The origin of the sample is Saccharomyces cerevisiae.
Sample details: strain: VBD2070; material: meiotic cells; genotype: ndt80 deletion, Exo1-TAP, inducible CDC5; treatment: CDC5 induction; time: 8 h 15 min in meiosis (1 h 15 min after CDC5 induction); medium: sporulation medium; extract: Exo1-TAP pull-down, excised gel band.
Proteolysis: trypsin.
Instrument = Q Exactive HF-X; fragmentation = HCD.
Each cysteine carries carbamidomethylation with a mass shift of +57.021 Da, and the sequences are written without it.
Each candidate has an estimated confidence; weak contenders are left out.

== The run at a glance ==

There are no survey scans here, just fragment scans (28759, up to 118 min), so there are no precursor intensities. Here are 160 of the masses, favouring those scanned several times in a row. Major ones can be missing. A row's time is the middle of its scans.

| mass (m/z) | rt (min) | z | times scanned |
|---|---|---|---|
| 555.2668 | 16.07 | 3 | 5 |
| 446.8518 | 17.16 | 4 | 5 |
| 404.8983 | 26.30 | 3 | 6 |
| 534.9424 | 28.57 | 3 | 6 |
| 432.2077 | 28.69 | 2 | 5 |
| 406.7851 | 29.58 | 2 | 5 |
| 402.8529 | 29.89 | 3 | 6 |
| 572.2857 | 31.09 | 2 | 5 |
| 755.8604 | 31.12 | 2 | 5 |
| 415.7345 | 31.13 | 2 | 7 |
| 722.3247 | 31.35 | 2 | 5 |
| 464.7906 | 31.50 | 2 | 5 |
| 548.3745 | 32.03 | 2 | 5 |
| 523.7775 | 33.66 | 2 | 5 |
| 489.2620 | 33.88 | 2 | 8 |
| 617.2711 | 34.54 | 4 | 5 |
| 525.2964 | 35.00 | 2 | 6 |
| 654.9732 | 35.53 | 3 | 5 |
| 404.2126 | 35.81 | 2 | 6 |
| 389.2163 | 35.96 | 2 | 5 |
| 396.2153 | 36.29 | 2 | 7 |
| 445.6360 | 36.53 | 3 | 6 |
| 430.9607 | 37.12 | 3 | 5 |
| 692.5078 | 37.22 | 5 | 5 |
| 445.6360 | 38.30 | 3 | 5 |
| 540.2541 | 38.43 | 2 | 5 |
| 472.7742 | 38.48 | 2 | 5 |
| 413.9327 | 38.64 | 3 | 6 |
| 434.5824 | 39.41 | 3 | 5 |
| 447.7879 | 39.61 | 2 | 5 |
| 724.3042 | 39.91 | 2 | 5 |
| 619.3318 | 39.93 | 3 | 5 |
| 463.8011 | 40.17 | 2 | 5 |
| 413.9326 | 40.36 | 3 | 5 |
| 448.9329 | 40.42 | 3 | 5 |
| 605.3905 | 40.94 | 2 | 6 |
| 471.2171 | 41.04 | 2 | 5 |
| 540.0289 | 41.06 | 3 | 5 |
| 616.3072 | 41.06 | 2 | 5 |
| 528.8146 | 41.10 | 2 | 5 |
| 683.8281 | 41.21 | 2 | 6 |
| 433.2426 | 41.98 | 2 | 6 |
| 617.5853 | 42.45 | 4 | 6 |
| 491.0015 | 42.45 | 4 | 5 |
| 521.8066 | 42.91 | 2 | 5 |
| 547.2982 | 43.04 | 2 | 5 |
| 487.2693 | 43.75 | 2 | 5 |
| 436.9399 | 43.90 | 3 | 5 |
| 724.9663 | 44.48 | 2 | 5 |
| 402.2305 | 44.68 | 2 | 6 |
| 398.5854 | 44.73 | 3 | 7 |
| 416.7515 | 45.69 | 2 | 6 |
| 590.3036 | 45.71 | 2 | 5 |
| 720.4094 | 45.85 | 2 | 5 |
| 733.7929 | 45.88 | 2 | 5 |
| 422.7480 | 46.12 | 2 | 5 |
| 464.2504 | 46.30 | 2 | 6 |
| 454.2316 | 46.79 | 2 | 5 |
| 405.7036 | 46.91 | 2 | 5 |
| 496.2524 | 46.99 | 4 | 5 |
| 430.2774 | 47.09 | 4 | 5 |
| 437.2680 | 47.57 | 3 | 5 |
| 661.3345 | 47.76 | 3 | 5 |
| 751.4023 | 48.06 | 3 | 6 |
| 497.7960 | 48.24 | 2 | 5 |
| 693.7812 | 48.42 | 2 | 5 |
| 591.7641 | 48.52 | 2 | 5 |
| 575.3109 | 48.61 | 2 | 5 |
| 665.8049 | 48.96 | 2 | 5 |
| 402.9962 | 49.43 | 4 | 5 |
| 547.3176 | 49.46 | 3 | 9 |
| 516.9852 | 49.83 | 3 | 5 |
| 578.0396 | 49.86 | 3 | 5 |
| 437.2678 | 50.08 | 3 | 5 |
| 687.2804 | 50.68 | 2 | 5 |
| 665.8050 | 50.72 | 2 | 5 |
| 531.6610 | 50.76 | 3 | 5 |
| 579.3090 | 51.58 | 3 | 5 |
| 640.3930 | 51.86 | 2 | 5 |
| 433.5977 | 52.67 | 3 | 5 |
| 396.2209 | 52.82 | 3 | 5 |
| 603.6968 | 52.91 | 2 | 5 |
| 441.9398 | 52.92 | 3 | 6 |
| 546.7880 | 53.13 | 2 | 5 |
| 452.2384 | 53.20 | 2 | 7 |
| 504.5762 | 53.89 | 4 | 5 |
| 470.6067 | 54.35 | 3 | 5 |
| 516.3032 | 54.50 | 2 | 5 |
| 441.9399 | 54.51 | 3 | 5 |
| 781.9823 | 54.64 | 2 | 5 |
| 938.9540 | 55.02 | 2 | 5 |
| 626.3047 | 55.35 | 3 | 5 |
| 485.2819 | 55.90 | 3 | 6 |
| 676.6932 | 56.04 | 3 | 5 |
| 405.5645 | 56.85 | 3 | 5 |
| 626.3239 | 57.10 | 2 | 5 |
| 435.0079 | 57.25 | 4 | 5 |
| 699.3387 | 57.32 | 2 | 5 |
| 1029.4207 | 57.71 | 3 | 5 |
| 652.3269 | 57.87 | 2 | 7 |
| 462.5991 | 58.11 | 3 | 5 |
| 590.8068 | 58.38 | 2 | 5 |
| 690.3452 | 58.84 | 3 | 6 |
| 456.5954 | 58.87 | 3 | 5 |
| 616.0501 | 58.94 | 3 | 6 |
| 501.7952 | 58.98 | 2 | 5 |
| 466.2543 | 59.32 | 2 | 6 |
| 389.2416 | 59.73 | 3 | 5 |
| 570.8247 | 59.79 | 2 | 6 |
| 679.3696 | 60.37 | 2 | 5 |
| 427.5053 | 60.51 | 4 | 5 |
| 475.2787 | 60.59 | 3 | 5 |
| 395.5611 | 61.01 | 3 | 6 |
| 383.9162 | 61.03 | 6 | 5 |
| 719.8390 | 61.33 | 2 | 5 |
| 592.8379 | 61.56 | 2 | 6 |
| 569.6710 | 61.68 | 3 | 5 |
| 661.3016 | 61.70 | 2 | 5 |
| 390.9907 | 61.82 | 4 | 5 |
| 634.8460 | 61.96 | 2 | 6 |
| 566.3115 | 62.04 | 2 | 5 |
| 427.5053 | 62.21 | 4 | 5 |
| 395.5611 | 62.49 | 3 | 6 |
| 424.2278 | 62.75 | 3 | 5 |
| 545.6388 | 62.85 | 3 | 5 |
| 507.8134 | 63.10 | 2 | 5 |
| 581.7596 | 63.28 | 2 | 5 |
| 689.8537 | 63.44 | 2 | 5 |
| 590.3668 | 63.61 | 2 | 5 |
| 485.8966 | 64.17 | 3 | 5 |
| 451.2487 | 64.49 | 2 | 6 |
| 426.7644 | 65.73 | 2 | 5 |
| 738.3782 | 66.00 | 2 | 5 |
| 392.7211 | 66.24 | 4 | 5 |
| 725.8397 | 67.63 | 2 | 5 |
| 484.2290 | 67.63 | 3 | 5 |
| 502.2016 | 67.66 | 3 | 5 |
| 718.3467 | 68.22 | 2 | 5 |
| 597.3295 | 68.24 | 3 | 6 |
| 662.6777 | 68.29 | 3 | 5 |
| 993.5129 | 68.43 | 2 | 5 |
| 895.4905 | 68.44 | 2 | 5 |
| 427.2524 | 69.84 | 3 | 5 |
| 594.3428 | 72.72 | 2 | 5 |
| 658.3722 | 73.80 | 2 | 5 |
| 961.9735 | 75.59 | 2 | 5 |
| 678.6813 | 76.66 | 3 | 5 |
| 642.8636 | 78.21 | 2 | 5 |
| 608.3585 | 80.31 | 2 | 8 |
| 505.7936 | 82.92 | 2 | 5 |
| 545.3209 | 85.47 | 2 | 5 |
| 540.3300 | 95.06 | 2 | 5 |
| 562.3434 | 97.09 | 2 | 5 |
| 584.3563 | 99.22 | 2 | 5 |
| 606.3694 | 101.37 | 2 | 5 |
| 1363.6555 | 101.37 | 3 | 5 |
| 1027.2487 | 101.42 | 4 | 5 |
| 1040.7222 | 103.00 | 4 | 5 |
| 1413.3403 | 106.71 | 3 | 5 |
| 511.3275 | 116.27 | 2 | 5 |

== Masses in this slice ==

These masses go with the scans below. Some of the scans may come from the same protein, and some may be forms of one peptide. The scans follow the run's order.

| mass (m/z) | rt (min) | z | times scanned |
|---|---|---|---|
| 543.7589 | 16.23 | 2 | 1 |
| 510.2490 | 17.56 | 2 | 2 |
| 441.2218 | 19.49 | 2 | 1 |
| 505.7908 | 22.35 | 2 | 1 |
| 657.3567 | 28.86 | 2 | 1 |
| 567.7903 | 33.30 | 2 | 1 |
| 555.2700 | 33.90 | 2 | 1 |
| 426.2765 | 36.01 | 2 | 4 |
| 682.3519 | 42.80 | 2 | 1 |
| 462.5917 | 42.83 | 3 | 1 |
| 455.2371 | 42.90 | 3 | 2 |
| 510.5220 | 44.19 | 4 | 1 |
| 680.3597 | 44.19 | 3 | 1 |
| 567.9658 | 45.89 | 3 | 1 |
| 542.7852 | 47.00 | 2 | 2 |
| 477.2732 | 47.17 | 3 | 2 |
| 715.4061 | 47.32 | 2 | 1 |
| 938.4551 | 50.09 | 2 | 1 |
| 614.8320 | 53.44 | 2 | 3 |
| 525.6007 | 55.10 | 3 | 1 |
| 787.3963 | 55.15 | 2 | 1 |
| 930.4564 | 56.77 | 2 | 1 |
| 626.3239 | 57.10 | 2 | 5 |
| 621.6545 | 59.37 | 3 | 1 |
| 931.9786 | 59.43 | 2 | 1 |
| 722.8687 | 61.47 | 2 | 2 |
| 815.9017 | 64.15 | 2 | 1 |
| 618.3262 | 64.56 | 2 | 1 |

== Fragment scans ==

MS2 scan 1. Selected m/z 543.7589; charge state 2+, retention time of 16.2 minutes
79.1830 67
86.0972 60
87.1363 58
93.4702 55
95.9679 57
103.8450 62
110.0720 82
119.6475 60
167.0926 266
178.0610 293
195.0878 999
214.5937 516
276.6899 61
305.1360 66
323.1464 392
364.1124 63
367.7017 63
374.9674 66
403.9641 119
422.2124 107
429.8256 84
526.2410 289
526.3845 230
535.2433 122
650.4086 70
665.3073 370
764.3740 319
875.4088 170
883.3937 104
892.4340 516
Assigned peaks: 665.3073 -> y6 | 764.3740 -> y7 +V | 892.4340 -> y8 +Q | 195.0878 -> b2 +GH | 323.1464 -> b3 +Q | 422.2124 -> b4 +V | 875.4088 -> y8-NH3 | 305.1360 -> b3-H2O | 167.0926 -> a2 | 535.2433 -> parent-NH3++ | 110.0720 -> imm(H)
Rank 1: GHQVGSCVSR
Confidence: moderate, 80%

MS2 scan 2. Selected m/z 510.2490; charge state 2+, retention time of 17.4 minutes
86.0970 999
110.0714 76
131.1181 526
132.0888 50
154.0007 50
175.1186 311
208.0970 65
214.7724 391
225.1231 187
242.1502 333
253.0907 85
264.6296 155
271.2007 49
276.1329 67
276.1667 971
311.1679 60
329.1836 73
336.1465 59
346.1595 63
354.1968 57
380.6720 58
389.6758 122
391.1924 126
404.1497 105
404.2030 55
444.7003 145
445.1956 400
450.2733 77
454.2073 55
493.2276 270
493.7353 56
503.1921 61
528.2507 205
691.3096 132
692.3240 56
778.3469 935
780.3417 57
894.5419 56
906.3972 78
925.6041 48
Assigned peaks: 175.1186 -> y1 +R | 276.1667 -> y2 +T | 391.1924 -> y3 +D | 528.2507 -> y4 +H | 264.6296 -> y4++ | 691.3096 -> y5 +Y | 346.1595 -> y5++ | 778.3469 -> y6 +S | 389.6758 -> y6++ | 906.3972 -> y7 +Q | 242.1502 -> b2 +LQ | 329.1836 -> b3 +S | 380.6720 -> y6-H2O++ | 444.7003 -> y7-H2O++ | 445.1956 -> y7-NH3++ | 225.1231 -> b2-NH3 | 311.1679 -> b3-H2O | 253.0907 -> internal HD | 86.0970 -> imm(L/I) | 110.0714 -> imm(H)
Rank 1: LQSYHDTR
Confidence: very strong, 99%

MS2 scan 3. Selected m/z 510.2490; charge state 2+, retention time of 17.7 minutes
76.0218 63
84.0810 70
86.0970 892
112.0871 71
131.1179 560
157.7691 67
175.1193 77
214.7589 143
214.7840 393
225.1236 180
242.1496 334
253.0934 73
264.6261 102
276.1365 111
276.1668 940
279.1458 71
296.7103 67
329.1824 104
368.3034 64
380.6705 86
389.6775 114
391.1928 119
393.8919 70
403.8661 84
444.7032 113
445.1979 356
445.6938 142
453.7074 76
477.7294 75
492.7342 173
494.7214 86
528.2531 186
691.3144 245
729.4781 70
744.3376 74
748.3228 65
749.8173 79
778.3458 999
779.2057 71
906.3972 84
The same precursor as scan 2 and at about the same time. The peaks in common include that scan's y2, y3, y4, y4++, y5, y6, y6++ and y7.
Assigned peaks: 175.1193 -> y1 +R | 276.1668 -> y2 +T | 391.1928 -> y3 +D | 528.2531 -> y4 +H | 264.6261 -> y4++ | 691.3144 -> y5 +Y | 778.3458 -> y6 +S | 389.6775 -> y6++ | 906.3972 -> y7 +Q | 453.7074 -> y7++ | 242.1496 -> b2 +LQ | 329.1824 -> b3 +S | 744.3376 -> b6 +YHD | 380.6705 -> y6-H2O++ | 444.7032 -> y7-H2O++ | 445.1979 -> y7-NH3++ | 225.1236 -> b2-NH3 | 253.0934 -> internal HD | 86.0970 -> imm(L/I) | 112.0871 -> imm(R-NH3)
Rank 1: LQSYHDTR
Confidence: very strong, 99%

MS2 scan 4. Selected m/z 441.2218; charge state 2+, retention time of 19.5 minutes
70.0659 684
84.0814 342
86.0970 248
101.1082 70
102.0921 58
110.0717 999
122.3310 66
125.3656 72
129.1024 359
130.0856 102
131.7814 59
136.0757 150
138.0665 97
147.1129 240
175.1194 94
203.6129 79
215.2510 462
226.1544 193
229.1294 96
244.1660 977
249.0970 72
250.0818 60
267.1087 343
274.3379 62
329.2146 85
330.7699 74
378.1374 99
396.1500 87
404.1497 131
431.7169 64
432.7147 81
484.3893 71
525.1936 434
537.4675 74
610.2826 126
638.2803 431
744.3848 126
Assigned peaks: 147.1129 -> y1 +K | 244.1660 -> y2 +P | 744.3848 -> y6 | 267.1087 -> b2 +HE | 396.1500 -> b3 +E | 525.1936 -> b4 +E | 638.2803 -> b5 +L | 129.1024 -> y1-H2O | 130.0856 -> y1-NH3 | 226.1544 -> y2-H2O | 249.0970 -> b2-H2O | 378.1374 -> b3-H2O | 610.2826 -> a5 | 70.0659 -> imm(P) | 84.0814 -> imm(K-NH3) | 86.0970 -> imm(L/I) | 101.1082 -> imm(K) | 110.0717 -> imm(H)
Rank 1: HEEELPK
Confidence: very strong, 99%

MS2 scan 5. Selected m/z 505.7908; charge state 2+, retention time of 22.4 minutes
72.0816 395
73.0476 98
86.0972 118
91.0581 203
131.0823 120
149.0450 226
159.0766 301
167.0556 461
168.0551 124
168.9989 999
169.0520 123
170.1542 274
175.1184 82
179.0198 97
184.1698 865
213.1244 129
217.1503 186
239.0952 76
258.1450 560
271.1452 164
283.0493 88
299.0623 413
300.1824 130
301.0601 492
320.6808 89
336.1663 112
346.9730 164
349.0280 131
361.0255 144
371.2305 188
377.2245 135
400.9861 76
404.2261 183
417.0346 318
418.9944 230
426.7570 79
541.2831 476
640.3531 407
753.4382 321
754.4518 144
Assigned peaks: 175.1184 -> y1 +R | 404.2261 -> y4 +SAA | 541.2831 -> y5 +H | 271.1452 -> y5++ | 640.3531 -> y6 +V | 320.6808 -> y6++ | 753.4382 -> y7 +L | 377.2245 -> y7++ | 426.7570 -> y8++ +V | 159.0766 -> b2 +SA | 258.1450 -> b3 +V | 371.2305 -> b4 +L | 131.0823 -> a2 | 72.0816 -> imm(V) | 86.0972 -> imm(L/I)
Rank 1: SAVLVHSAAR
Confidence: very strong, 99%

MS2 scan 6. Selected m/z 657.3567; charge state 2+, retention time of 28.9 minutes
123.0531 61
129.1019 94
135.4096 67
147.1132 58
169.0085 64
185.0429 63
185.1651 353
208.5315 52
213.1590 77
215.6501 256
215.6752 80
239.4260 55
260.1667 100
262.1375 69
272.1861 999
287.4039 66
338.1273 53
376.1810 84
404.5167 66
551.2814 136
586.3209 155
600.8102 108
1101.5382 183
Assigned peaks: 147.1132 -> y1 +K | 262.1375 -> y2 +D | 376.1810 -> y3 +N | 586.3209 -> y5 +PL | 1101.5382 -> y10 | 551.2814 -> y10++ | 600.8102 -> y11++ +V | 213.1590 -> b2 +LV | 129.1019 -> y1-H2O | 185.1651 -> a2
Rank 1: LVGSEKNPLNDK
Confidence: very strong, 99%

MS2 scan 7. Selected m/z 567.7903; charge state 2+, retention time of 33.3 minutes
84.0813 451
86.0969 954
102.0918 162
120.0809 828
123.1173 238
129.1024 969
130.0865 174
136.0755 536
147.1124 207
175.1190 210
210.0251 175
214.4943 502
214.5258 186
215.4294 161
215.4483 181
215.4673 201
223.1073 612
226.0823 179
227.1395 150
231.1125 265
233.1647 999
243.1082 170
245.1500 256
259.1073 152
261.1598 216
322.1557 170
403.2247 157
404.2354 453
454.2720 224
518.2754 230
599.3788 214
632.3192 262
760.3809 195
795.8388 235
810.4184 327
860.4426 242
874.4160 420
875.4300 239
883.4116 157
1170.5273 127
Assigned peaks: 175.1190 -> y1 +R | 322.1557 -> y2 +M(ox) | 518.2754 -> y4 +PV | 632.3192 -> y5 +N | 760.3809 -> y6 +Q | 874.4160 -> y7 +N | 261.1598 -> b2 +FI | 810.4184 -> y7-CH4SO | 233.1647 -> a2 | 86.0969 -> imm(L/I) | 120.0809 -> imm(F)
Rank 1: FINQNPVM(ox)R
Confidence: very strong, 99%

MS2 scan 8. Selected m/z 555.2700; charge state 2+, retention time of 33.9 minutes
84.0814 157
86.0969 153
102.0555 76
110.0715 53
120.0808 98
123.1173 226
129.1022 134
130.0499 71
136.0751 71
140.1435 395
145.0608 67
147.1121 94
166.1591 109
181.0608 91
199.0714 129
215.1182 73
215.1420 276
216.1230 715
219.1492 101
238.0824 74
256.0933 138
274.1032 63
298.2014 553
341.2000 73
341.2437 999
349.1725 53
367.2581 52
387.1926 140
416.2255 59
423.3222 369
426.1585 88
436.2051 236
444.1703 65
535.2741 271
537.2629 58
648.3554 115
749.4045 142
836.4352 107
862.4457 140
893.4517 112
Assigned peaks: 147.1121 -> y1 +K | 349.1725 -> y3 +SD | 436.2051 -> y4 +S | 535.2741 -> y5 +V | 648.3554 -> y6 +I | 749.4045 -> y7 +T | 836.4352 -> y8 +S | 893.4517 -> y9 +G | 130.0499 -> b1 +(ac)-S | 274.1032 -> b3 +SG | 129.1022 -> y1-H2O | 199.0714 -> b2-H2O | 256.0933 -> b3-H2O | 444.1703 -> b5-H2O | 102.0555 -> a1 | 84.0814 -> imm(K-NH3) | 86.0969 -> imm(L/I)
Rank 1: (ac)-SSGSTIVSSDK
Confidence: very strong, 99%

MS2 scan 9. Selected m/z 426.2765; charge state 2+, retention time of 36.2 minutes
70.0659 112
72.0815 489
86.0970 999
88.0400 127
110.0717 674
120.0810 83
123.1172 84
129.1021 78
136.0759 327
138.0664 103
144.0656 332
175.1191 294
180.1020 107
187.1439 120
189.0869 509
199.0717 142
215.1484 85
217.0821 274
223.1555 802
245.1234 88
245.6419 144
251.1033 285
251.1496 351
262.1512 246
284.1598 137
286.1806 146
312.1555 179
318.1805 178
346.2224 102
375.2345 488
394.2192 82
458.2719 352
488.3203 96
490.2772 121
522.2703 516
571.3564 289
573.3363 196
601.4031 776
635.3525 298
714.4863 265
Assigned peaks: 175.1191 -> y1 +R | 262.1512 -> y2 +S | 375.2345 -> y3 +I | 488.3203 -> y4 +I | 601.4031 -> y5 +L | 714.4863 -> y6 +I | 251.1496 -> b2 +HI | 245.1234 -> y2-NH3 | 346.2224 -> b3-H2O | 223.1555 -> a2 | 86.0970 -> imm(L/I) | 110.0717 -> imm(H)
Rank 1: HILIISR
Confidence: very strong, 99%

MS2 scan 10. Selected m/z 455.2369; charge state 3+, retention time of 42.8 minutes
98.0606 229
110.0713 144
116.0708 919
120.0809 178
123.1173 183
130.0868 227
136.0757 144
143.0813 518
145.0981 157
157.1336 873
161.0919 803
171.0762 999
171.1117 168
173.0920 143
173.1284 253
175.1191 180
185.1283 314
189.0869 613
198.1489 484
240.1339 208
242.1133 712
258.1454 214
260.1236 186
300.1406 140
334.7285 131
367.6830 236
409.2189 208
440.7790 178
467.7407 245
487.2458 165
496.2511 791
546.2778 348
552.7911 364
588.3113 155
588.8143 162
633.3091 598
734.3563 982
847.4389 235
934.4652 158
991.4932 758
Assigned peaks: 175.1191 -> y1 +R | 409.2189 -> y3 +SF | 546.2778 -> y4 +H | 633.3091 -> y5 +S | 734.3563 -> y6 +T | 367.6830 -> y6++ | 847.4389 -> y7 +L | 934.4652 -> y8 +S | 467.7407 -> y8++ | 991.4932 -> y9 +G | 496.2511 -> y9++ | 552.7911 -> y10++ +L | 588.3113 -> y11++ +A | 189.0869 -> b2 +ST | 260.1236 -> b3 +A | 487.2458 -> y9-H2O++ | 171.0762 -> b2-H2O | 242.1133 -> b3-H2O | 161.0919 -> a2 | 145.0981 -> internal TA-CO | 157.1336 -> internal AL-CO | 171.1117 -> internal LG | 173.0920 -> internal TA | 185.1283 -> internal AL | 240.1339 -> internal LGS-H2O | 258.1454 -> internal LGS | 110.0713 -> imm(H) | 120.0809 -> imm(F) | 588.8143 -> y11++ isotope
Rank 1: STALGSLTSHSFR
Confidence: very strong, 99%

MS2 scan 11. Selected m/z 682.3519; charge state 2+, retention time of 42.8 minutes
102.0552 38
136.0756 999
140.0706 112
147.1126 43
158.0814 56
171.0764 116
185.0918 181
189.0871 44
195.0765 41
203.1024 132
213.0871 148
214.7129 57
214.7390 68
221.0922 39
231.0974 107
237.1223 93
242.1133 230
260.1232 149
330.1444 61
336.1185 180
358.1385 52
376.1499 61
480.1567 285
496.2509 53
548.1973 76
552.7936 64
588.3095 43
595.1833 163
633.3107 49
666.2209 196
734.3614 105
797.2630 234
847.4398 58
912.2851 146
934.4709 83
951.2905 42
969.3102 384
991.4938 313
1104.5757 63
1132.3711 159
Same neutral mass as scan 10, in a different charge state and at about the same time. Recurring here: that scan's y5, y6, y7, y8, y9, y9++, y10++ and y11++.
Assigned peaks: 633.3107 -> y5 | 734.3614 -> y6 +T | 847.4398 -> y7 +L | 934.4709 -> y8 +S | 991.4938 -> y9 +G | 496.2509 -> y9++ | 1104.5757 -> y10 +L | 552.7936 -> y10++ | 588.3095 -> y11++ +A | 189.0871 -> b2 +ST | 260.1232 -> b3 +A | 171.0764 -> b2-H2O | 242.1133 -> b3-H2O
Rank 1: STALGSLTSHSFR
Confidence: very strong, 99%

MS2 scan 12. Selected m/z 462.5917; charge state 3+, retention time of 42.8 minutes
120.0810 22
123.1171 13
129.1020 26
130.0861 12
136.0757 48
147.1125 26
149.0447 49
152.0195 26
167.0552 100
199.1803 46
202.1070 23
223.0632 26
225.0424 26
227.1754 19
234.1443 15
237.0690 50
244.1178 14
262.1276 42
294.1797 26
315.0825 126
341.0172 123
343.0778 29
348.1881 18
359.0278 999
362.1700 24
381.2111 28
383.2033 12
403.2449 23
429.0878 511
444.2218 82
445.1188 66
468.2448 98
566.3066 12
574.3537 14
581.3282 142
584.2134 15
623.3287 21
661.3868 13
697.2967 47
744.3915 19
Assigned peaks: 147.1125 -> y1 +K | 234.1443 -> y2 +S | 348.1881 -> y3 +N | 574.3537 -> y5 +II | 661.3868 -> y6 +S | 403.2449 -> b3 +RVF | 566.3066 -> b4 +Y | 623.3287 -> b5 +G | 129.1020 -> y1-H2O | 130.0861 -> y1-NH3 | 136.0757 -> imm(Y)
Rank 1: RVFYGTSIINSK as its M+1 isotope
Confidence: strong, 90%

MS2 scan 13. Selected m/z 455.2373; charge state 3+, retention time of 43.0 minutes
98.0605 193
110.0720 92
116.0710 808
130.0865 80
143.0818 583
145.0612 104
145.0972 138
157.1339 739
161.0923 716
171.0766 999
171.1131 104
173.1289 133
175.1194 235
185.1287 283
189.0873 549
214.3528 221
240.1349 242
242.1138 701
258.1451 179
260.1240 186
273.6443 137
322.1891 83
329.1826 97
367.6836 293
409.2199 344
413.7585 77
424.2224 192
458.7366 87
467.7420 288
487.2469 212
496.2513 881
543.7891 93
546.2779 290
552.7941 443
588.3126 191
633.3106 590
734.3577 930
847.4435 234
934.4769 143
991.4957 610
The same neutral mass as scan 11, in a different charge state and at about the same time. Shared peaks include scan 11's y5, y6, y7, y8, y9, y9++, y10++ and y11++.
Assigned peaks: 175.1194 -> y1 +R | 322.1891 -> y2 +F | 409.2199 -> y3 +S | 546.2779 -> y4 +H | 273.6443 -> y4++ | 633.3106 -> y5 +S | 734.3577 -> y6 +T | 367.6836 -> y6++ | 847.4435 -> y7 +L | 424.2224 -> y7++ | 934.4769 -> y8 +S | 467.7420 -> y8++ | 991.4957 -> y9 +G | 496.2513 -> y9++ | 552.7941 -> y10++ +L | 588.3126 -> y11++ +A | 189.0873 -> b2 +ST | 260.1240 -> b3 +A | 458.7366 -> y8-H2O++ | 487.2469 -> y9-H2O++ | 543.7891 -> y10-H2O++ | 171.0766 -> b2-H2O | 242.1138 -> b3-H2O | 161.0923 -> a2 | 145.0612 -> internal GS | 157.1339 -> internal AL-CO | 171.1131 -> internal LG | 185.1287 -> internal AL | 240.1349 -> internal LGS-H2O | 258.1451 -> internal LGS | 329.1826 -> internal ALGS | 110.0720 -> imm(H)
Rank 1: STALGSLTSHSFR
Confidence: very strong, 99%

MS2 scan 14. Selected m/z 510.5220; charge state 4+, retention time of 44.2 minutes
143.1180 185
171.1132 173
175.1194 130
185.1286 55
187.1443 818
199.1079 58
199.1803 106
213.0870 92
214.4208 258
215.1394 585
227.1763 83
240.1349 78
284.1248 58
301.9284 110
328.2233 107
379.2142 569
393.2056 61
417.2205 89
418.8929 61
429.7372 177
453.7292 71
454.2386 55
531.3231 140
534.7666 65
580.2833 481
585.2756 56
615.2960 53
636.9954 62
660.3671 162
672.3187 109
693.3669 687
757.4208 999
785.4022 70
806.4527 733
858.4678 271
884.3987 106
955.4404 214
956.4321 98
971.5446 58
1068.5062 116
Assigned peaks: 175.1194 -> y1 +R | 531.3231 -> y4 +EVK | 660.3671 -> y5 +E | 757.4208 -> y6 +P | 379.2142 -> y6++ | 858.4678 -> y7 +T | 429.7372 -> y7++ | 971.5446 -> y8 +L | 418.8929 -> y11+++ +PDA | 171.1132 -> b2 +LG | 785.4022 -> b7 | 393.2056 -> b7++ | 1068.5062 -> b10 +PDA | 534.7666 -> b10++ | 143.1180 -> a2 | 284.1248 -> internal PDA
Rank 1: LGIEKEDPDALTPEEVKR
Confidence: strong, 90%

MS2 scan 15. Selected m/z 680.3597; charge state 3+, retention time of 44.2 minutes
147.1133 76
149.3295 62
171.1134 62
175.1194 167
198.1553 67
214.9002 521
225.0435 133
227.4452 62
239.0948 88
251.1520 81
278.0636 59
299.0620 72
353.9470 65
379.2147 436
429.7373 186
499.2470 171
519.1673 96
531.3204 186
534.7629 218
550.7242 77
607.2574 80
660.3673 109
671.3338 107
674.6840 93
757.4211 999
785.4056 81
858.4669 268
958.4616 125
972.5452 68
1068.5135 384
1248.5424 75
Same neutral mass as scan 14, in a different charge state and at about the same time. Recurring here: that scan's b10++, y1, y4, y5, y6, y6++, y7 and y7++.
Assigned peaks: 175.1194 -> y1 +R | 531.3204 -> y4 +EVK | 660.3673 -> y5 +E | 757.4211 -> y6 +P | 379.2147 -> y6++ | 858.4669 -> y7 +T | 429.7373 -> y7++ | 171.1134 -> b2 +LG | 785.4056 -> b7 | 499.2470 -> b9++ +PD | 1068.5135 -> b10 +A | 534.7629 -> b10++ | 674.6840 -> parent-NH3+++
Rank 1: LGIEKEDPDALTPEEVKR
Confidence: very strong, 99%

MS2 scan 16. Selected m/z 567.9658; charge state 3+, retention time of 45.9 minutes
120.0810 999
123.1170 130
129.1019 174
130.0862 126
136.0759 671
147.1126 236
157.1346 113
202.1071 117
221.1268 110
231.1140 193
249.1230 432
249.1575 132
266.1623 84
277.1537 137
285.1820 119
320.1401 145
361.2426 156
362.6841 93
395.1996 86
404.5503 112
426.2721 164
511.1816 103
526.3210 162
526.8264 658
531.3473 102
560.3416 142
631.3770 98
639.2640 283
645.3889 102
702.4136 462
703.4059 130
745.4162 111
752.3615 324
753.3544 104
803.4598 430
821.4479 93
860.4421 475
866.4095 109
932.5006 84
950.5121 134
Assigned peaks: 147.1126 -> y1 +K | 361.2426 -> y3 +TI | 531.3473 -> y5 +GI | 645.3889 -> y6 +N | 702.4136 -> y7 +G | 803.4598 -> y8 +T | 950.5121 -> y9 +F | 266.1623 -> b2 +KH | 395.1996 -> b3 +E | 639.2640 -> b5 +ED | 320.1401 -> b5++ | 752.3615 -> b6 +I | 129.1019 -> y1-H2O | 130.0862 -> y1-NH3 | 221.1268 -> internal FT-CO | 231.1140 -> internal FT-H2O | 249.1230 -> internal FT | 120.0810 -> imm(F)
Rank 1: KHEEDIFTGNGITIK
Confidence: very strong, 99%

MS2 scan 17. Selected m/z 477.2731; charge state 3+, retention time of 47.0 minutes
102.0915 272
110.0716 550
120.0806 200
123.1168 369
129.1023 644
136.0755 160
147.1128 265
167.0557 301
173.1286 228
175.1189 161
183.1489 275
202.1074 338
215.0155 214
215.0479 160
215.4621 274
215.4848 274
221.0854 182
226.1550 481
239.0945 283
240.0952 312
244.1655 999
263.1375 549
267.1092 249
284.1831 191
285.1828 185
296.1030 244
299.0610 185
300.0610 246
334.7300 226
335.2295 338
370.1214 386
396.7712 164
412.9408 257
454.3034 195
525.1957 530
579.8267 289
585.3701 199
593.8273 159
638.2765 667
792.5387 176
Against scan 4, this peptide measures about 548.37 Da heavier. The peaks in common include that scan's b2, b4, b5, y1 and y2.
Assigned peaks: 147.1128 -> y1 +K | 244.1655 -> y2 +P | 454.3034 -> y4 +PL | 792.5387 -> y7 +PKL | 396.7712 -> y7++ | 267.1092 -> b2 +HE | 525.1957 -> b4 +EE | 638.2765 -> b5 +L | 593.8273 -> b10++ | 129.1023 -> y1-H2O | 226.1550 -> y2-H2O | 110.0716 -> imm(H)
Rank 1: HEEELPKLPLPK
Confidence: very strong, 99%

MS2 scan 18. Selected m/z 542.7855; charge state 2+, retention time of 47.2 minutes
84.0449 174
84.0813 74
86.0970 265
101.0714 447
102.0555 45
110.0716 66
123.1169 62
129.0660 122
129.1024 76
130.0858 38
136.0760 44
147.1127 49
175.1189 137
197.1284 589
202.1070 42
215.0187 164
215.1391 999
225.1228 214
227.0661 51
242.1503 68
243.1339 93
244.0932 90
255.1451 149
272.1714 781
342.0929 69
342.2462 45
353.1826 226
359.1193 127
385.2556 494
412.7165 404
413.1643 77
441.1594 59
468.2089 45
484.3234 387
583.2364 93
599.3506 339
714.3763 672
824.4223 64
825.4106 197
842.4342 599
Assigned peaks: 175.1189 -> y1 +R | 272.1714 -> y2 +P | 385.2556 -> y3 +L | 484.3234 -> y4 +V | 599.3506 -> y5 +D | 714.3763 -> y6 +D | 842.4342 -> y7 +Q | 243.1339 -> b2 +EI | 255.1451 -> y2-NH3 | 824.4223 -> y7-H2O | 825.4106 -> y7-NH3 | 412.7165 -> y7-H2O++ | 225.1228 -> b2-H2O | 353.1826 -> b3-H2O | 468.2089 -> b4-H2O | 583.2364 -> b5-H2O | 102.0555 -> a1 | 215.1391 -> a2 | 242.1503 -> internal IQ | 244.0932 -> internal QD | 359.1193 -> internal QDD | 84.0449 -> imm(E-H2O) | 86.0970 -> imm(L/I) | 101.0714 -> imm(Q)
Rank 1: EIQDDVLPR
Confidence: very strong, 99%

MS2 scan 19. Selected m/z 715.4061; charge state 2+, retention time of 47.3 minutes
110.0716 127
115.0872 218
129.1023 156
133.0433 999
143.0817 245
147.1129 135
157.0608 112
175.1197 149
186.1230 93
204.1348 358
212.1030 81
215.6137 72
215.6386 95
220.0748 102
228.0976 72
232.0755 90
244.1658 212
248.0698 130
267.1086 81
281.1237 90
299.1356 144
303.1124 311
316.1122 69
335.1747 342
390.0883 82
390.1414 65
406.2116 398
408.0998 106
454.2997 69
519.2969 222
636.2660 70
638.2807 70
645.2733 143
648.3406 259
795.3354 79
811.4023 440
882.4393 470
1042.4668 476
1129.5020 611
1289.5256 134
The same neutral mass as scan 17, at another charge and at about the same time. Recurring here: scan 17's b2, b5, y1, y2 and y4.
Assigned peaks: 147.1129 -> y1 +K | 244.1658 -> y2 +P | 454.2997 -> y4 +PL | 267.1086 -> b2 +HE | 638.2807 -> b5 +EEL | 129.1023 -> y1-H2O | 110.0716 -> imm(H)
Rank 1: HEEELPKLPLPK
Confidence: strong, 90%

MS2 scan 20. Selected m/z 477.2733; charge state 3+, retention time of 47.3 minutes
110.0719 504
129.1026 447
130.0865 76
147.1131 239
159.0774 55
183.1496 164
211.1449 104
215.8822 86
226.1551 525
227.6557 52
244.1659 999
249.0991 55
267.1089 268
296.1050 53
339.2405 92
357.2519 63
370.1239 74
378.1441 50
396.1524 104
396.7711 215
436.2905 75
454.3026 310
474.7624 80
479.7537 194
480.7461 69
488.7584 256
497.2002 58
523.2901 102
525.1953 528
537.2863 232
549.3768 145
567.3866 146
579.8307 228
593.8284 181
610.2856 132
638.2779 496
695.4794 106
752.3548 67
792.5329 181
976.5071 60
The same neutral mass as scan 19, at another charge and at about the same time. Recurring here: that scan's b2, b5, y1, y2 and y4.
Assigned peaks: 147.1131 -> y1 +K | 244.1659 -> y2 +P | 357.2519 -> y3 +L | 454.3026 -> y4 +P | 227.6557 -> y4++ | 567.3866 -> y5 +L | 695.4794 -> y6 +K | 792.5329 -> y7 +P | 396.7711 -> y7++ | 267.1089 -> b2 +HE | 396.1524 -> b3 +E | 525.1953 -> b4 +E | 638.2779 -> b5 +L | 976.5071 -> b8 +PKL | 488.7584 -> b8++ | 537.2863 -> b9++ +P | 593.8284 -> b10++ +L | 129.1026 -> y1-H2O | 130.0865 -> y1-NH3 | 226.1551 -> y2-H2O | 339.2405 -> y3-H2O | 436.2905 -> y4-H2O | 249.0991 -> b2-H2O | 378.1441 -> b3-H2O | 479.7537 -> b8-H2O++ | 497.2002 -> a4 | 610.2856 -> a5 | 183.1496 -> internal LP-CO | 211.1449 -> internal LP | 549.3768 -> internal PKLPL | 110.0719 -> imm(H)
Rank 1: HEEELPKLPLPK
Confidence: very strong, 99%

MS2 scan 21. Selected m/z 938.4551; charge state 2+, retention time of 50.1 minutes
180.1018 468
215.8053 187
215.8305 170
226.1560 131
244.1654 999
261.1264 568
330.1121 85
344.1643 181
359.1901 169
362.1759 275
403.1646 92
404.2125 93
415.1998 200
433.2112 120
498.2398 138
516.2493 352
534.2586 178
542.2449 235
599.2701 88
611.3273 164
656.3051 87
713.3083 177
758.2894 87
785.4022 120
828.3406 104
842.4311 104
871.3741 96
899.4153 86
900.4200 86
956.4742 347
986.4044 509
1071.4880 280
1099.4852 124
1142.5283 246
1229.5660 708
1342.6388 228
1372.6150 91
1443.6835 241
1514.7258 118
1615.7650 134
Assigned peaks: 244.1654 -> y2 +PK | 359.1901 -> y3 +D | 785.4022 -> y7 | 842.4311 -> y8 +G | 956.4742 -> y10 +GG | 1071.4880 -> y11 +D | 1142.5283 -> y12 +A | 1229.5660 -> y13 +S | 1342.6388 -> y14 +I | 1443.6835 -> y15 +T | 1514.7258 -> y16 +A | 1615.7650 -> y17 +T | 261.1264 -> b2 +LM(ox) | 362.1759 -> b3 +T | 433.2112 -> b4 +A | 534.2586 -> b5 +T | 226.1560 -> y2-H2O | 344.1643 -> b3-H2O | 415.1998 -> b4-H2O | 516.2493 -> b5-H2O | 542.2449 -> internal PSEID
Rank 1: LM(ox)TATISADGGGPSEIDPK
Confidence: very strong, 99%

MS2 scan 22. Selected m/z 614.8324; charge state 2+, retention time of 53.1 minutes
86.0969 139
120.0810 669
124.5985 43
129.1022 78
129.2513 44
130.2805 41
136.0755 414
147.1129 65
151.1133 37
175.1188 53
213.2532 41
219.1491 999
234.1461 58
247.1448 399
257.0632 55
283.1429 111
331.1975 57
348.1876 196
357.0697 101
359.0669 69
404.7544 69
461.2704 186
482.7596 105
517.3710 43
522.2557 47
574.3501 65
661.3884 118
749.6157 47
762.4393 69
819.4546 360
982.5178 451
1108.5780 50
Assigned peaks: 147.1129 -> y1 +K | 234.1461 -> y2 +S | 348.1876 -> y3 +N | 461.2704 -> y4 +I | 574.3501 -> y5 +I | 661.3884 -> y6 +S | 331.1975 -> y6++ | 762.4393 -> y7 +T | 819.4546 -> y8 +G | 982.5178 -> y9 +Y | 247.1448 -> b2 +VF | 129.1022 -> y1-H2O | 482.7596 -> y9-H2O++ | 219.1491 -> a2 | 86.0969 -> imm(L/I) | 120.0810 -> imm(F) | 136.0755 -> imm(Y)
Rank 1: VFYGTSIINSK
Confidence: very strong, 99%

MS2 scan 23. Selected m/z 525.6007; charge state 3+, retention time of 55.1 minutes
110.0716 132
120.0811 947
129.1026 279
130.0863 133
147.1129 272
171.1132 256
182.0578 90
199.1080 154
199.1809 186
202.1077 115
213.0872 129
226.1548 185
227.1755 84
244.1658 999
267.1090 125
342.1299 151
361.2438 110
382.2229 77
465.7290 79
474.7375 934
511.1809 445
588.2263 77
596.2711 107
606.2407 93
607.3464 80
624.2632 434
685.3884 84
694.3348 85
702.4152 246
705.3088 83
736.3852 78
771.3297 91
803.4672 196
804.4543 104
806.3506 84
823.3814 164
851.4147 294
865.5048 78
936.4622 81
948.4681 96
Assigned peaks: 147.1129 -> y1 +K | 361.2438 -> y3 +TI | 702.4152 -> y7 | 803.4672 -> y8 +T | 267.1090 -> b2 +HE | 511.1809 -> b4 +ED | 624.2632 -> b5 +I | 771.3297 -> b6 +F | 129.1026 -> y1-H2O | 130.0863 -> y1-NH3 | 685.3884 -> y7-NH3 | 596.2711 -> a5 | 110.0716 -> imm(H) | 120.0811 -> imm(F)
Rank 1: HEEDIFTGNGITIK as its M+1 isotope
Confidence: very strong, 99%

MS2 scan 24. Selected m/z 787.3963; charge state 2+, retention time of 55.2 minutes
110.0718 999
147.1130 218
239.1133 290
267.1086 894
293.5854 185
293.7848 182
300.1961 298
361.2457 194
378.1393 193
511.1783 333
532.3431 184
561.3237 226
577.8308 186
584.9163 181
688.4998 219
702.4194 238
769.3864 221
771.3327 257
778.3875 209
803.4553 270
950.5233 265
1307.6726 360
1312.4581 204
Compared with scan 16, this peptide measures about 128.10 Da lighter. Recurring here: that scan's y1, y3, y7, y8 and y9. Moved by the same mass: that scan's b3 to 267.1086 (b2 here), b5 to 511.1783 (b4 here).
Assigned peaks: 147.1130 -> y1 +K | 361.2457 -> y3 +TI | 702.4194 -> y7 | 803.4553 -> y8 +T | 950.5233 -> y9 +F | 1307.6726 -> y12 +EDI | 267.1086 -> b2 +HE | 511.1783 -> b4 +ED | 771.3327 -> b6 +IF | 378.1393 -> b3-H2O | 239.1133 -> a2 | 778.3875 -> parent-H2O++ | 110.0718 -> imm(H)
Rank 1: HEEDIFTGNGITIK
Confidence: very strong, 99%

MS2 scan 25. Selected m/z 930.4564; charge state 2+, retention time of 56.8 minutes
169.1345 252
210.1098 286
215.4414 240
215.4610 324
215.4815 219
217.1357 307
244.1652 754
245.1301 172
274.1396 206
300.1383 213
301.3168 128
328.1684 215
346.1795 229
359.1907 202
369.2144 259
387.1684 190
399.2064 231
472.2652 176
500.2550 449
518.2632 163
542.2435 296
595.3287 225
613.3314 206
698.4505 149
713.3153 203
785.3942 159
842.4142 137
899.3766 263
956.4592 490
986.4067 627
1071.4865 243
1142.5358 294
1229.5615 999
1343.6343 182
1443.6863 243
Relative to scan 21, the neutral mass is about 16.00 Da lighter. Shared peaks include scan 21's y3, y7, y8, y10, y11, y12, y13 and y15. Shifted by that mass: that scan's b2 to 245.1301, b3 to 346.1795, b5 to 518.2632.
Assigned peaks: 244.1652 -> y2 +PK | 359.1907 -> y3 +D | 472.2652 -> y4 +I | 785.3942 -> y7 +PSE | 842.4142 -> y8 +G | 956.4592 -> y10 +GG | 1071.4865 -> y11 +D | 1142.5358 -> y12 +A | 1229.5615 -> y13 +S | 1443.6863 -> y15 +TI | 245.1301 -> b2 +LM | 346.1795 -> b3 +T | 518.2632 -> b5 +AT | 328.1684 -> b3-H2O | 399.2064 -> b4-H2O | 500.2550 -> b5-H2O | 613.3314 -> b6-H2O | 217.1357 -> a2 | 274.1396 -> internal TAT | 542.2435 -> internal PSEID
Rank 1: LMTATISADGGGPSEIDPK
Confidence: very strong, 99%

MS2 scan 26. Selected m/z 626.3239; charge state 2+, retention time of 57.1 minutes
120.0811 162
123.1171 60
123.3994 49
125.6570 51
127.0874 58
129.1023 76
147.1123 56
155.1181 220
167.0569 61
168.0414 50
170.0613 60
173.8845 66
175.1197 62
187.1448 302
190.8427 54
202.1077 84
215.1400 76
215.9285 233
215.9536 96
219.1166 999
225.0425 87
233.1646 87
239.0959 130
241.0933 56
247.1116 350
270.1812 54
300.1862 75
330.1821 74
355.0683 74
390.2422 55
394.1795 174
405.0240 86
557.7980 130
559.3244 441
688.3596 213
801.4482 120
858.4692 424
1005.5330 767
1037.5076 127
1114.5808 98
Assigned peaks: 175.1197 -> y1 +R | 559.3244 -> y5 | 688.3596 -> y6 +E | 801.4482 -> y7 +L | 858.4692 -> y8 +G | 1005.5330 -> y9 +F | 247.1116 -> b2 +M(ox)V | 394.1795 -> b3 +F | 330.1821 -> b3-CH4SO | 219.1166 -> a2 | 120.0811 -> imm(F)
Rank 1: M(ox)VFGLEPVSTR
Confidence: very strong, 99%

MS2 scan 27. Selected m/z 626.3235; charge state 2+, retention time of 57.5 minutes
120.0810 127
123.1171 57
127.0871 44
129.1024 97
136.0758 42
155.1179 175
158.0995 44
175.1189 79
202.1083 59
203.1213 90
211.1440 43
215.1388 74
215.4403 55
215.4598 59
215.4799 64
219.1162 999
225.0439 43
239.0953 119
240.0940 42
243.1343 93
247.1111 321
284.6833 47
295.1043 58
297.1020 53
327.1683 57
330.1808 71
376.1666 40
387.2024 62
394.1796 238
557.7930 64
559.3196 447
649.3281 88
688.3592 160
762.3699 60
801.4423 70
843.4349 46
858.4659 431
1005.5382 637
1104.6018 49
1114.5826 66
Same precursor as scan 26 and at about the same time. Recurring here: scan 26's b2, b3, y1, y5, y6, y7, y8 and y9.
Assigned peaks: 175.1189 -> y1 +R | 559.3196 -> y5 | 688.3592 -> y6 +E | 801.4423 -> y7 +L | 858.4659 -> y8 +G | 1005.5382 -> y9 +F | 1104.6018 -> y10 +V | 247.1111 -> b2 +M(ox)V | 394.1796 -> b3 +F | 330.1808 -> b3-CH4SO | 376.1666 -> b3-H2O | 387.2024 -> b4-CH4SO | 219.1162 -> a2 | 215.1388 -> internal LE-CO | 243.1343 -> internal LE | 120.0810 -> imm(F)
Rank 1: M(ox)VFGLEPVSTR
Confidence: very strong, 99%

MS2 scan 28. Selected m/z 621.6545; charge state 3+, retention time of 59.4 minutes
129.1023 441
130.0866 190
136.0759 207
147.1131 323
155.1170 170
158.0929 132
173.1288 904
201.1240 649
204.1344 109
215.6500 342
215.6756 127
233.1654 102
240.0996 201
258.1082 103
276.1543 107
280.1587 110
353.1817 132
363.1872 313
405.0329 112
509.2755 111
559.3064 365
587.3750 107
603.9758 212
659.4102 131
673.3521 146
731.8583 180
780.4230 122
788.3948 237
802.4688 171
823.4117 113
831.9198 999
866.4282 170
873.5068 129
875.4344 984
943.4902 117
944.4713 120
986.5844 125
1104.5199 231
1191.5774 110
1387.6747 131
Assigned peaks: 147.1131 -> y1 +K | 276.1543 -> y2 +E | 363.1872 -> y3 +S | 559.3064 -> y5 +PV | 280.1587 -> y5++ | 673.3521 -> y6 +N | 731.8583 -> y12++ | 788.3948 -> y13++ +I | 831.9198 -> y14++ +S | 875.4344 -> y15++ +S | 201.1240 -> b2 +LS | 129.1023 -> y1-H2O | 130.0866 -> y1-NH3 | 823.4117 -> y14-NH3++ | 866.4282 -> y15-H2O++ | 173.1288 -> a2
Rank 1: LSSIIRDFEENPVSEK
Confidence: very strong, 99%

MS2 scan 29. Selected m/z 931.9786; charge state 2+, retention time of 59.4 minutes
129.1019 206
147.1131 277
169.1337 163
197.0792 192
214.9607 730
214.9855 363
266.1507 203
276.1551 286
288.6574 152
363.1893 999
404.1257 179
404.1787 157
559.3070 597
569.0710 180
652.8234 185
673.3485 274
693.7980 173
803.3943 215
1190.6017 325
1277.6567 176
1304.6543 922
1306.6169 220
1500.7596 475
Same neutral mass as scan 28, in a different charge state and at about the same time. The peaks in common include scan 28's y1, y2, y3, y5 and y6.
Assigned peaks: 147.1131 -> y1 +K | 276.1551 -> y2 +E | 363.1893 -> y3 +S | 559.3070 -> y5 +PV | 673.3485 -> y6 +N | 1190.6017 -> b10 | 1304.6543 -> b11 +N | 652.8234 -> b11++ | 1500.7596 -> b13 +PV | 129.1019 -> y1-H2O
Rank 1: LSSIIRDFEENPVSEK
Confidence: strong, 90%

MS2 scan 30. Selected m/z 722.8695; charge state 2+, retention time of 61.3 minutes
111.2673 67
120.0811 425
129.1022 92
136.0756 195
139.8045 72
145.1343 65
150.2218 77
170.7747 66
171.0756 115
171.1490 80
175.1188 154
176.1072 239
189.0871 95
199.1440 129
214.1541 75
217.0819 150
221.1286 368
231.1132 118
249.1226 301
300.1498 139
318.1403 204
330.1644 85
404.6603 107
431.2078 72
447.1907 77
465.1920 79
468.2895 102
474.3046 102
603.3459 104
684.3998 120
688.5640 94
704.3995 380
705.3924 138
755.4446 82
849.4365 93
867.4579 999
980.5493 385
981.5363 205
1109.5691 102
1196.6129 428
Assigned peaks: 175.1188 -> y1 +R | 474.3046 -> y4 +SVL | 603.3459 -> y5 +E | 704.3995 -> y6 +T | 867.4579 -> y7 +Y | 980.5493 -> y8 +I | 1109.5691 -> y9 +E | 1196.6129 -> y10 +S | 249.1226 -> b2 +FT | 465.1920 -> b4 +SE | 849.4365 -> y7-H2O | 231.1132 -> b2-H2O | 318.1403 -> b3-H2O | 447.1907 -> b4-H2O | 221.1286 -> a2 | 171.0756 -> internal TS-H2O | 189.0871 -> internal TS | 217.0819 -> internal SE | 330.1644 -> internal SEI | 120.0811 -> imm(F) | 136.0756 -> imm(Y)
Rank 1: FTSEIYTESVLR
Confidence: very strong, 99%

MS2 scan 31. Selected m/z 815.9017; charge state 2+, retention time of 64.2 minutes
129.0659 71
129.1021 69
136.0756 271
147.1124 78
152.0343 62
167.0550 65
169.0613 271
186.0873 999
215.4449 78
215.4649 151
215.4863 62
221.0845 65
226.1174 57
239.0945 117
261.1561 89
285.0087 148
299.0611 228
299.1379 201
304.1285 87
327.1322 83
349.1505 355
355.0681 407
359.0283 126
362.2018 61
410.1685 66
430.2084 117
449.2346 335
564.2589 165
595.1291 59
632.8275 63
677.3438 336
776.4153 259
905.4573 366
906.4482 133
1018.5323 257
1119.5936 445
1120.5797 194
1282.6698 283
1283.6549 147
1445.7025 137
Assigned peaks: 147.1124 -> y1 +K | 261.1561 -> y2 +N | 362.2018 -> y3 +T | 449.2346 -> y4 +S | 564.2589 -> y5 +D | 677.3438 -> y6 +L | 776.4153 -> y7 +V | 905.4573 -> y8 +E | 1018.5323 -> y9 +L | 1119.5936 -> y10 +T | 1282.6698 -> y11 +Y | 1445.7025 -> y12 +Y | 186.0873 -> b2 +GQ | 349.1505 -> b3 +Y | 129.1021 -> y1-H2O | 632.8275 -> y11-H2O++ | 169.0613 -> b2-NH3 | 299.1379 -> internal YY-CO | 327.1322 -> internal YY | 136.0756 -> imm(Y)
Rank 1: GQYYTLEVLDSTNK
Confidence: very strong, 99%

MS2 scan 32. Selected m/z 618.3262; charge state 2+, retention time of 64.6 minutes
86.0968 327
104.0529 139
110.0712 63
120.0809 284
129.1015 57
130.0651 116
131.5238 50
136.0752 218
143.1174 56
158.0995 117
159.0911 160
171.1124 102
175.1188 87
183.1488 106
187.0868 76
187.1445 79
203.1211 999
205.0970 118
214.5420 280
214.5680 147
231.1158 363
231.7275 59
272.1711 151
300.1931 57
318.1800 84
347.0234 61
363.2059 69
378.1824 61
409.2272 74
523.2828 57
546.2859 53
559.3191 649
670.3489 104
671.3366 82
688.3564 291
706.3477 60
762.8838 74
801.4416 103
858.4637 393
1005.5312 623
Against scan 27, this peptide measures about 15.99 Da lighter. The peaks in common include that scan's y1, y5, y6, y7, y8 and y9. Shifted by that mass: scan 27's b2 to 231.1158, b3 to 378.1824.
Assigned peaks: 175.1188 -> y1 +R | 559.3191 -> y5 | 688.3564 -> y6 +E | 801.4416 -> y7 +L | 858.4637 -> y8 +G | 1005.5312 -> y9 +F | 231.1158 -> b2 +MV | 378.1824 -> b3 +F | 670.3489 -> y6-H2O | 671.3366 -> y6-NH3 | 203.1211 -> a2 | 143.1174 -> internal GL-CO | 171.1124 -> internal GL | 205.0970 -> internal FG | 318.1800 -> internal FGL | 86.0968 -> imm(L/I) | 104.0529 -> imm(M) | 120.0809 -> imm(F)
Rank 1: MVFGLEPVSTR
Confidence: very strong, 99%

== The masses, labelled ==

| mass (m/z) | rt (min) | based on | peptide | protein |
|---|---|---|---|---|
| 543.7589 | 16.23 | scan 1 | GHQVGSCVSR (uncertain) | YAT2, if the peptide is right |
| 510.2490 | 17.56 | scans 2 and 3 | LQSYHDTR | YAT2 |
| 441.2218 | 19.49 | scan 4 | HEEELPK | YAT2 |
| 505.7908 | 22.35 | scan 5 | SAVLVHSAAR | YAT2 |
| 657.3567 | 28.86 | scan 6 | LVGSEKNPLNDK | MIS1 |
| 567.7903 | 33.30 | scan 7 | FINQNPVM(ox)R | SFB3 |
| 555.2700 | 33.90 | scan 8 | (ac)-SSGSTIVSSDK | YAT2 |
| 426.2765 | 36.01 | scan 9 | HILIISR | YAT2 |
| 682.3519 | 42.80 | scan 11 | STALGSLTSHSFR | YAT2 |
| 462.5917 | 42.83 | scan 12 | RVFYGTSIINSK as its M+1 isotope | YAT2 |
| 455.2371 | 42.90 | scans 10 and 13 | STALGSLTSHSFR | YAT2 |
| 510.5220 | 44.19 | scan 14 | LGIEKEDPDALTPEEVKR | a variant or close relative of MIS1 |
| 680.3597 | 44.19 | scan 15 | LGIEKEDPDALTPEEVKR | a variant or close relative of MIS1 |
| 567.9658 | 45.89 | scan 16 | KHEEDIFTGNGITIK | YAT2 |
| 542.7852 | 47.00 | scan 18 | EIQDDVLPR | YAT2 |
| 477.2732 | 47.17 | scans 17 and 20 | HEEELPKLPLPK | YAT2 |
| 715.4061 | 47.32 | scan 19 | HEEELPKLPLPK | YAT2 |
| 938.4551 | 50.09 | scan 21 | LM(ox)TATISADGGGPSEIDPK | YAT2 |
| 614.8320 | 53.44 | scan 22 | VFYGTSIINSK | YAT2 |
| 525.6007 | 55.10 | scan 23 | HEEDIFTGNGITIK as its M+1 isotope | YAT2 |
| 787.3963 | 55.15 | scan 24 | HEEDIFTGNGITIK | YAT2 |
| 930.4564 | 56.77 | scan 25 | LMTATISADGGGPSEIDPK | YAT2 |
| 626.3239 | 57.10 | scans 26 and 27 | M(ox)VFGLEPVSTR | YAT2 |
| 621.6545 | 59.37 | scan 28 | LSSIIRDFEENPVSEK | YAT2 |
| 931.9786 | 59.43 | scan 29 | LSSIIRDFEENPVSEK | YAT2 |
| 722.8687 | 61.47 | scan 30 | FTSEIYTESVLR | YAT2 |
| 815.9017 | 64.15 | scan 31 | GQYYTLEVLDSTNK | YAT2 |
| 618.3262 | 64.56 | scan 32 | MVFGLEPVSTR | YAT2 |

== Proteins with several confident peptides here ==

- Scans 2, 3, 4, 5, 8, 9, 10, 11, 12, 13, 16, 17, 18, 19, 20, 21, 22, 23, 24, 25, 26, 27, 28, 29, 30, 31 and 32: 17 peptides of Carnitine O-acetyltransferase YAT2 (YAT2, P40017). These scans cover residues 2-12, 19-30, 64-79, 84-91, 110-118, 138-147, 231-245, 252-272, 297-309, 377-388, 430-441, 469-487 and 559-569 of its 923 residues. Scan 1 may belong here too.
- Scans 6, 14 and 15: 2 peptides of C-1-tetrahydrofolate synthase, mitochondrial (MIS1, P09440) or of its close relatives.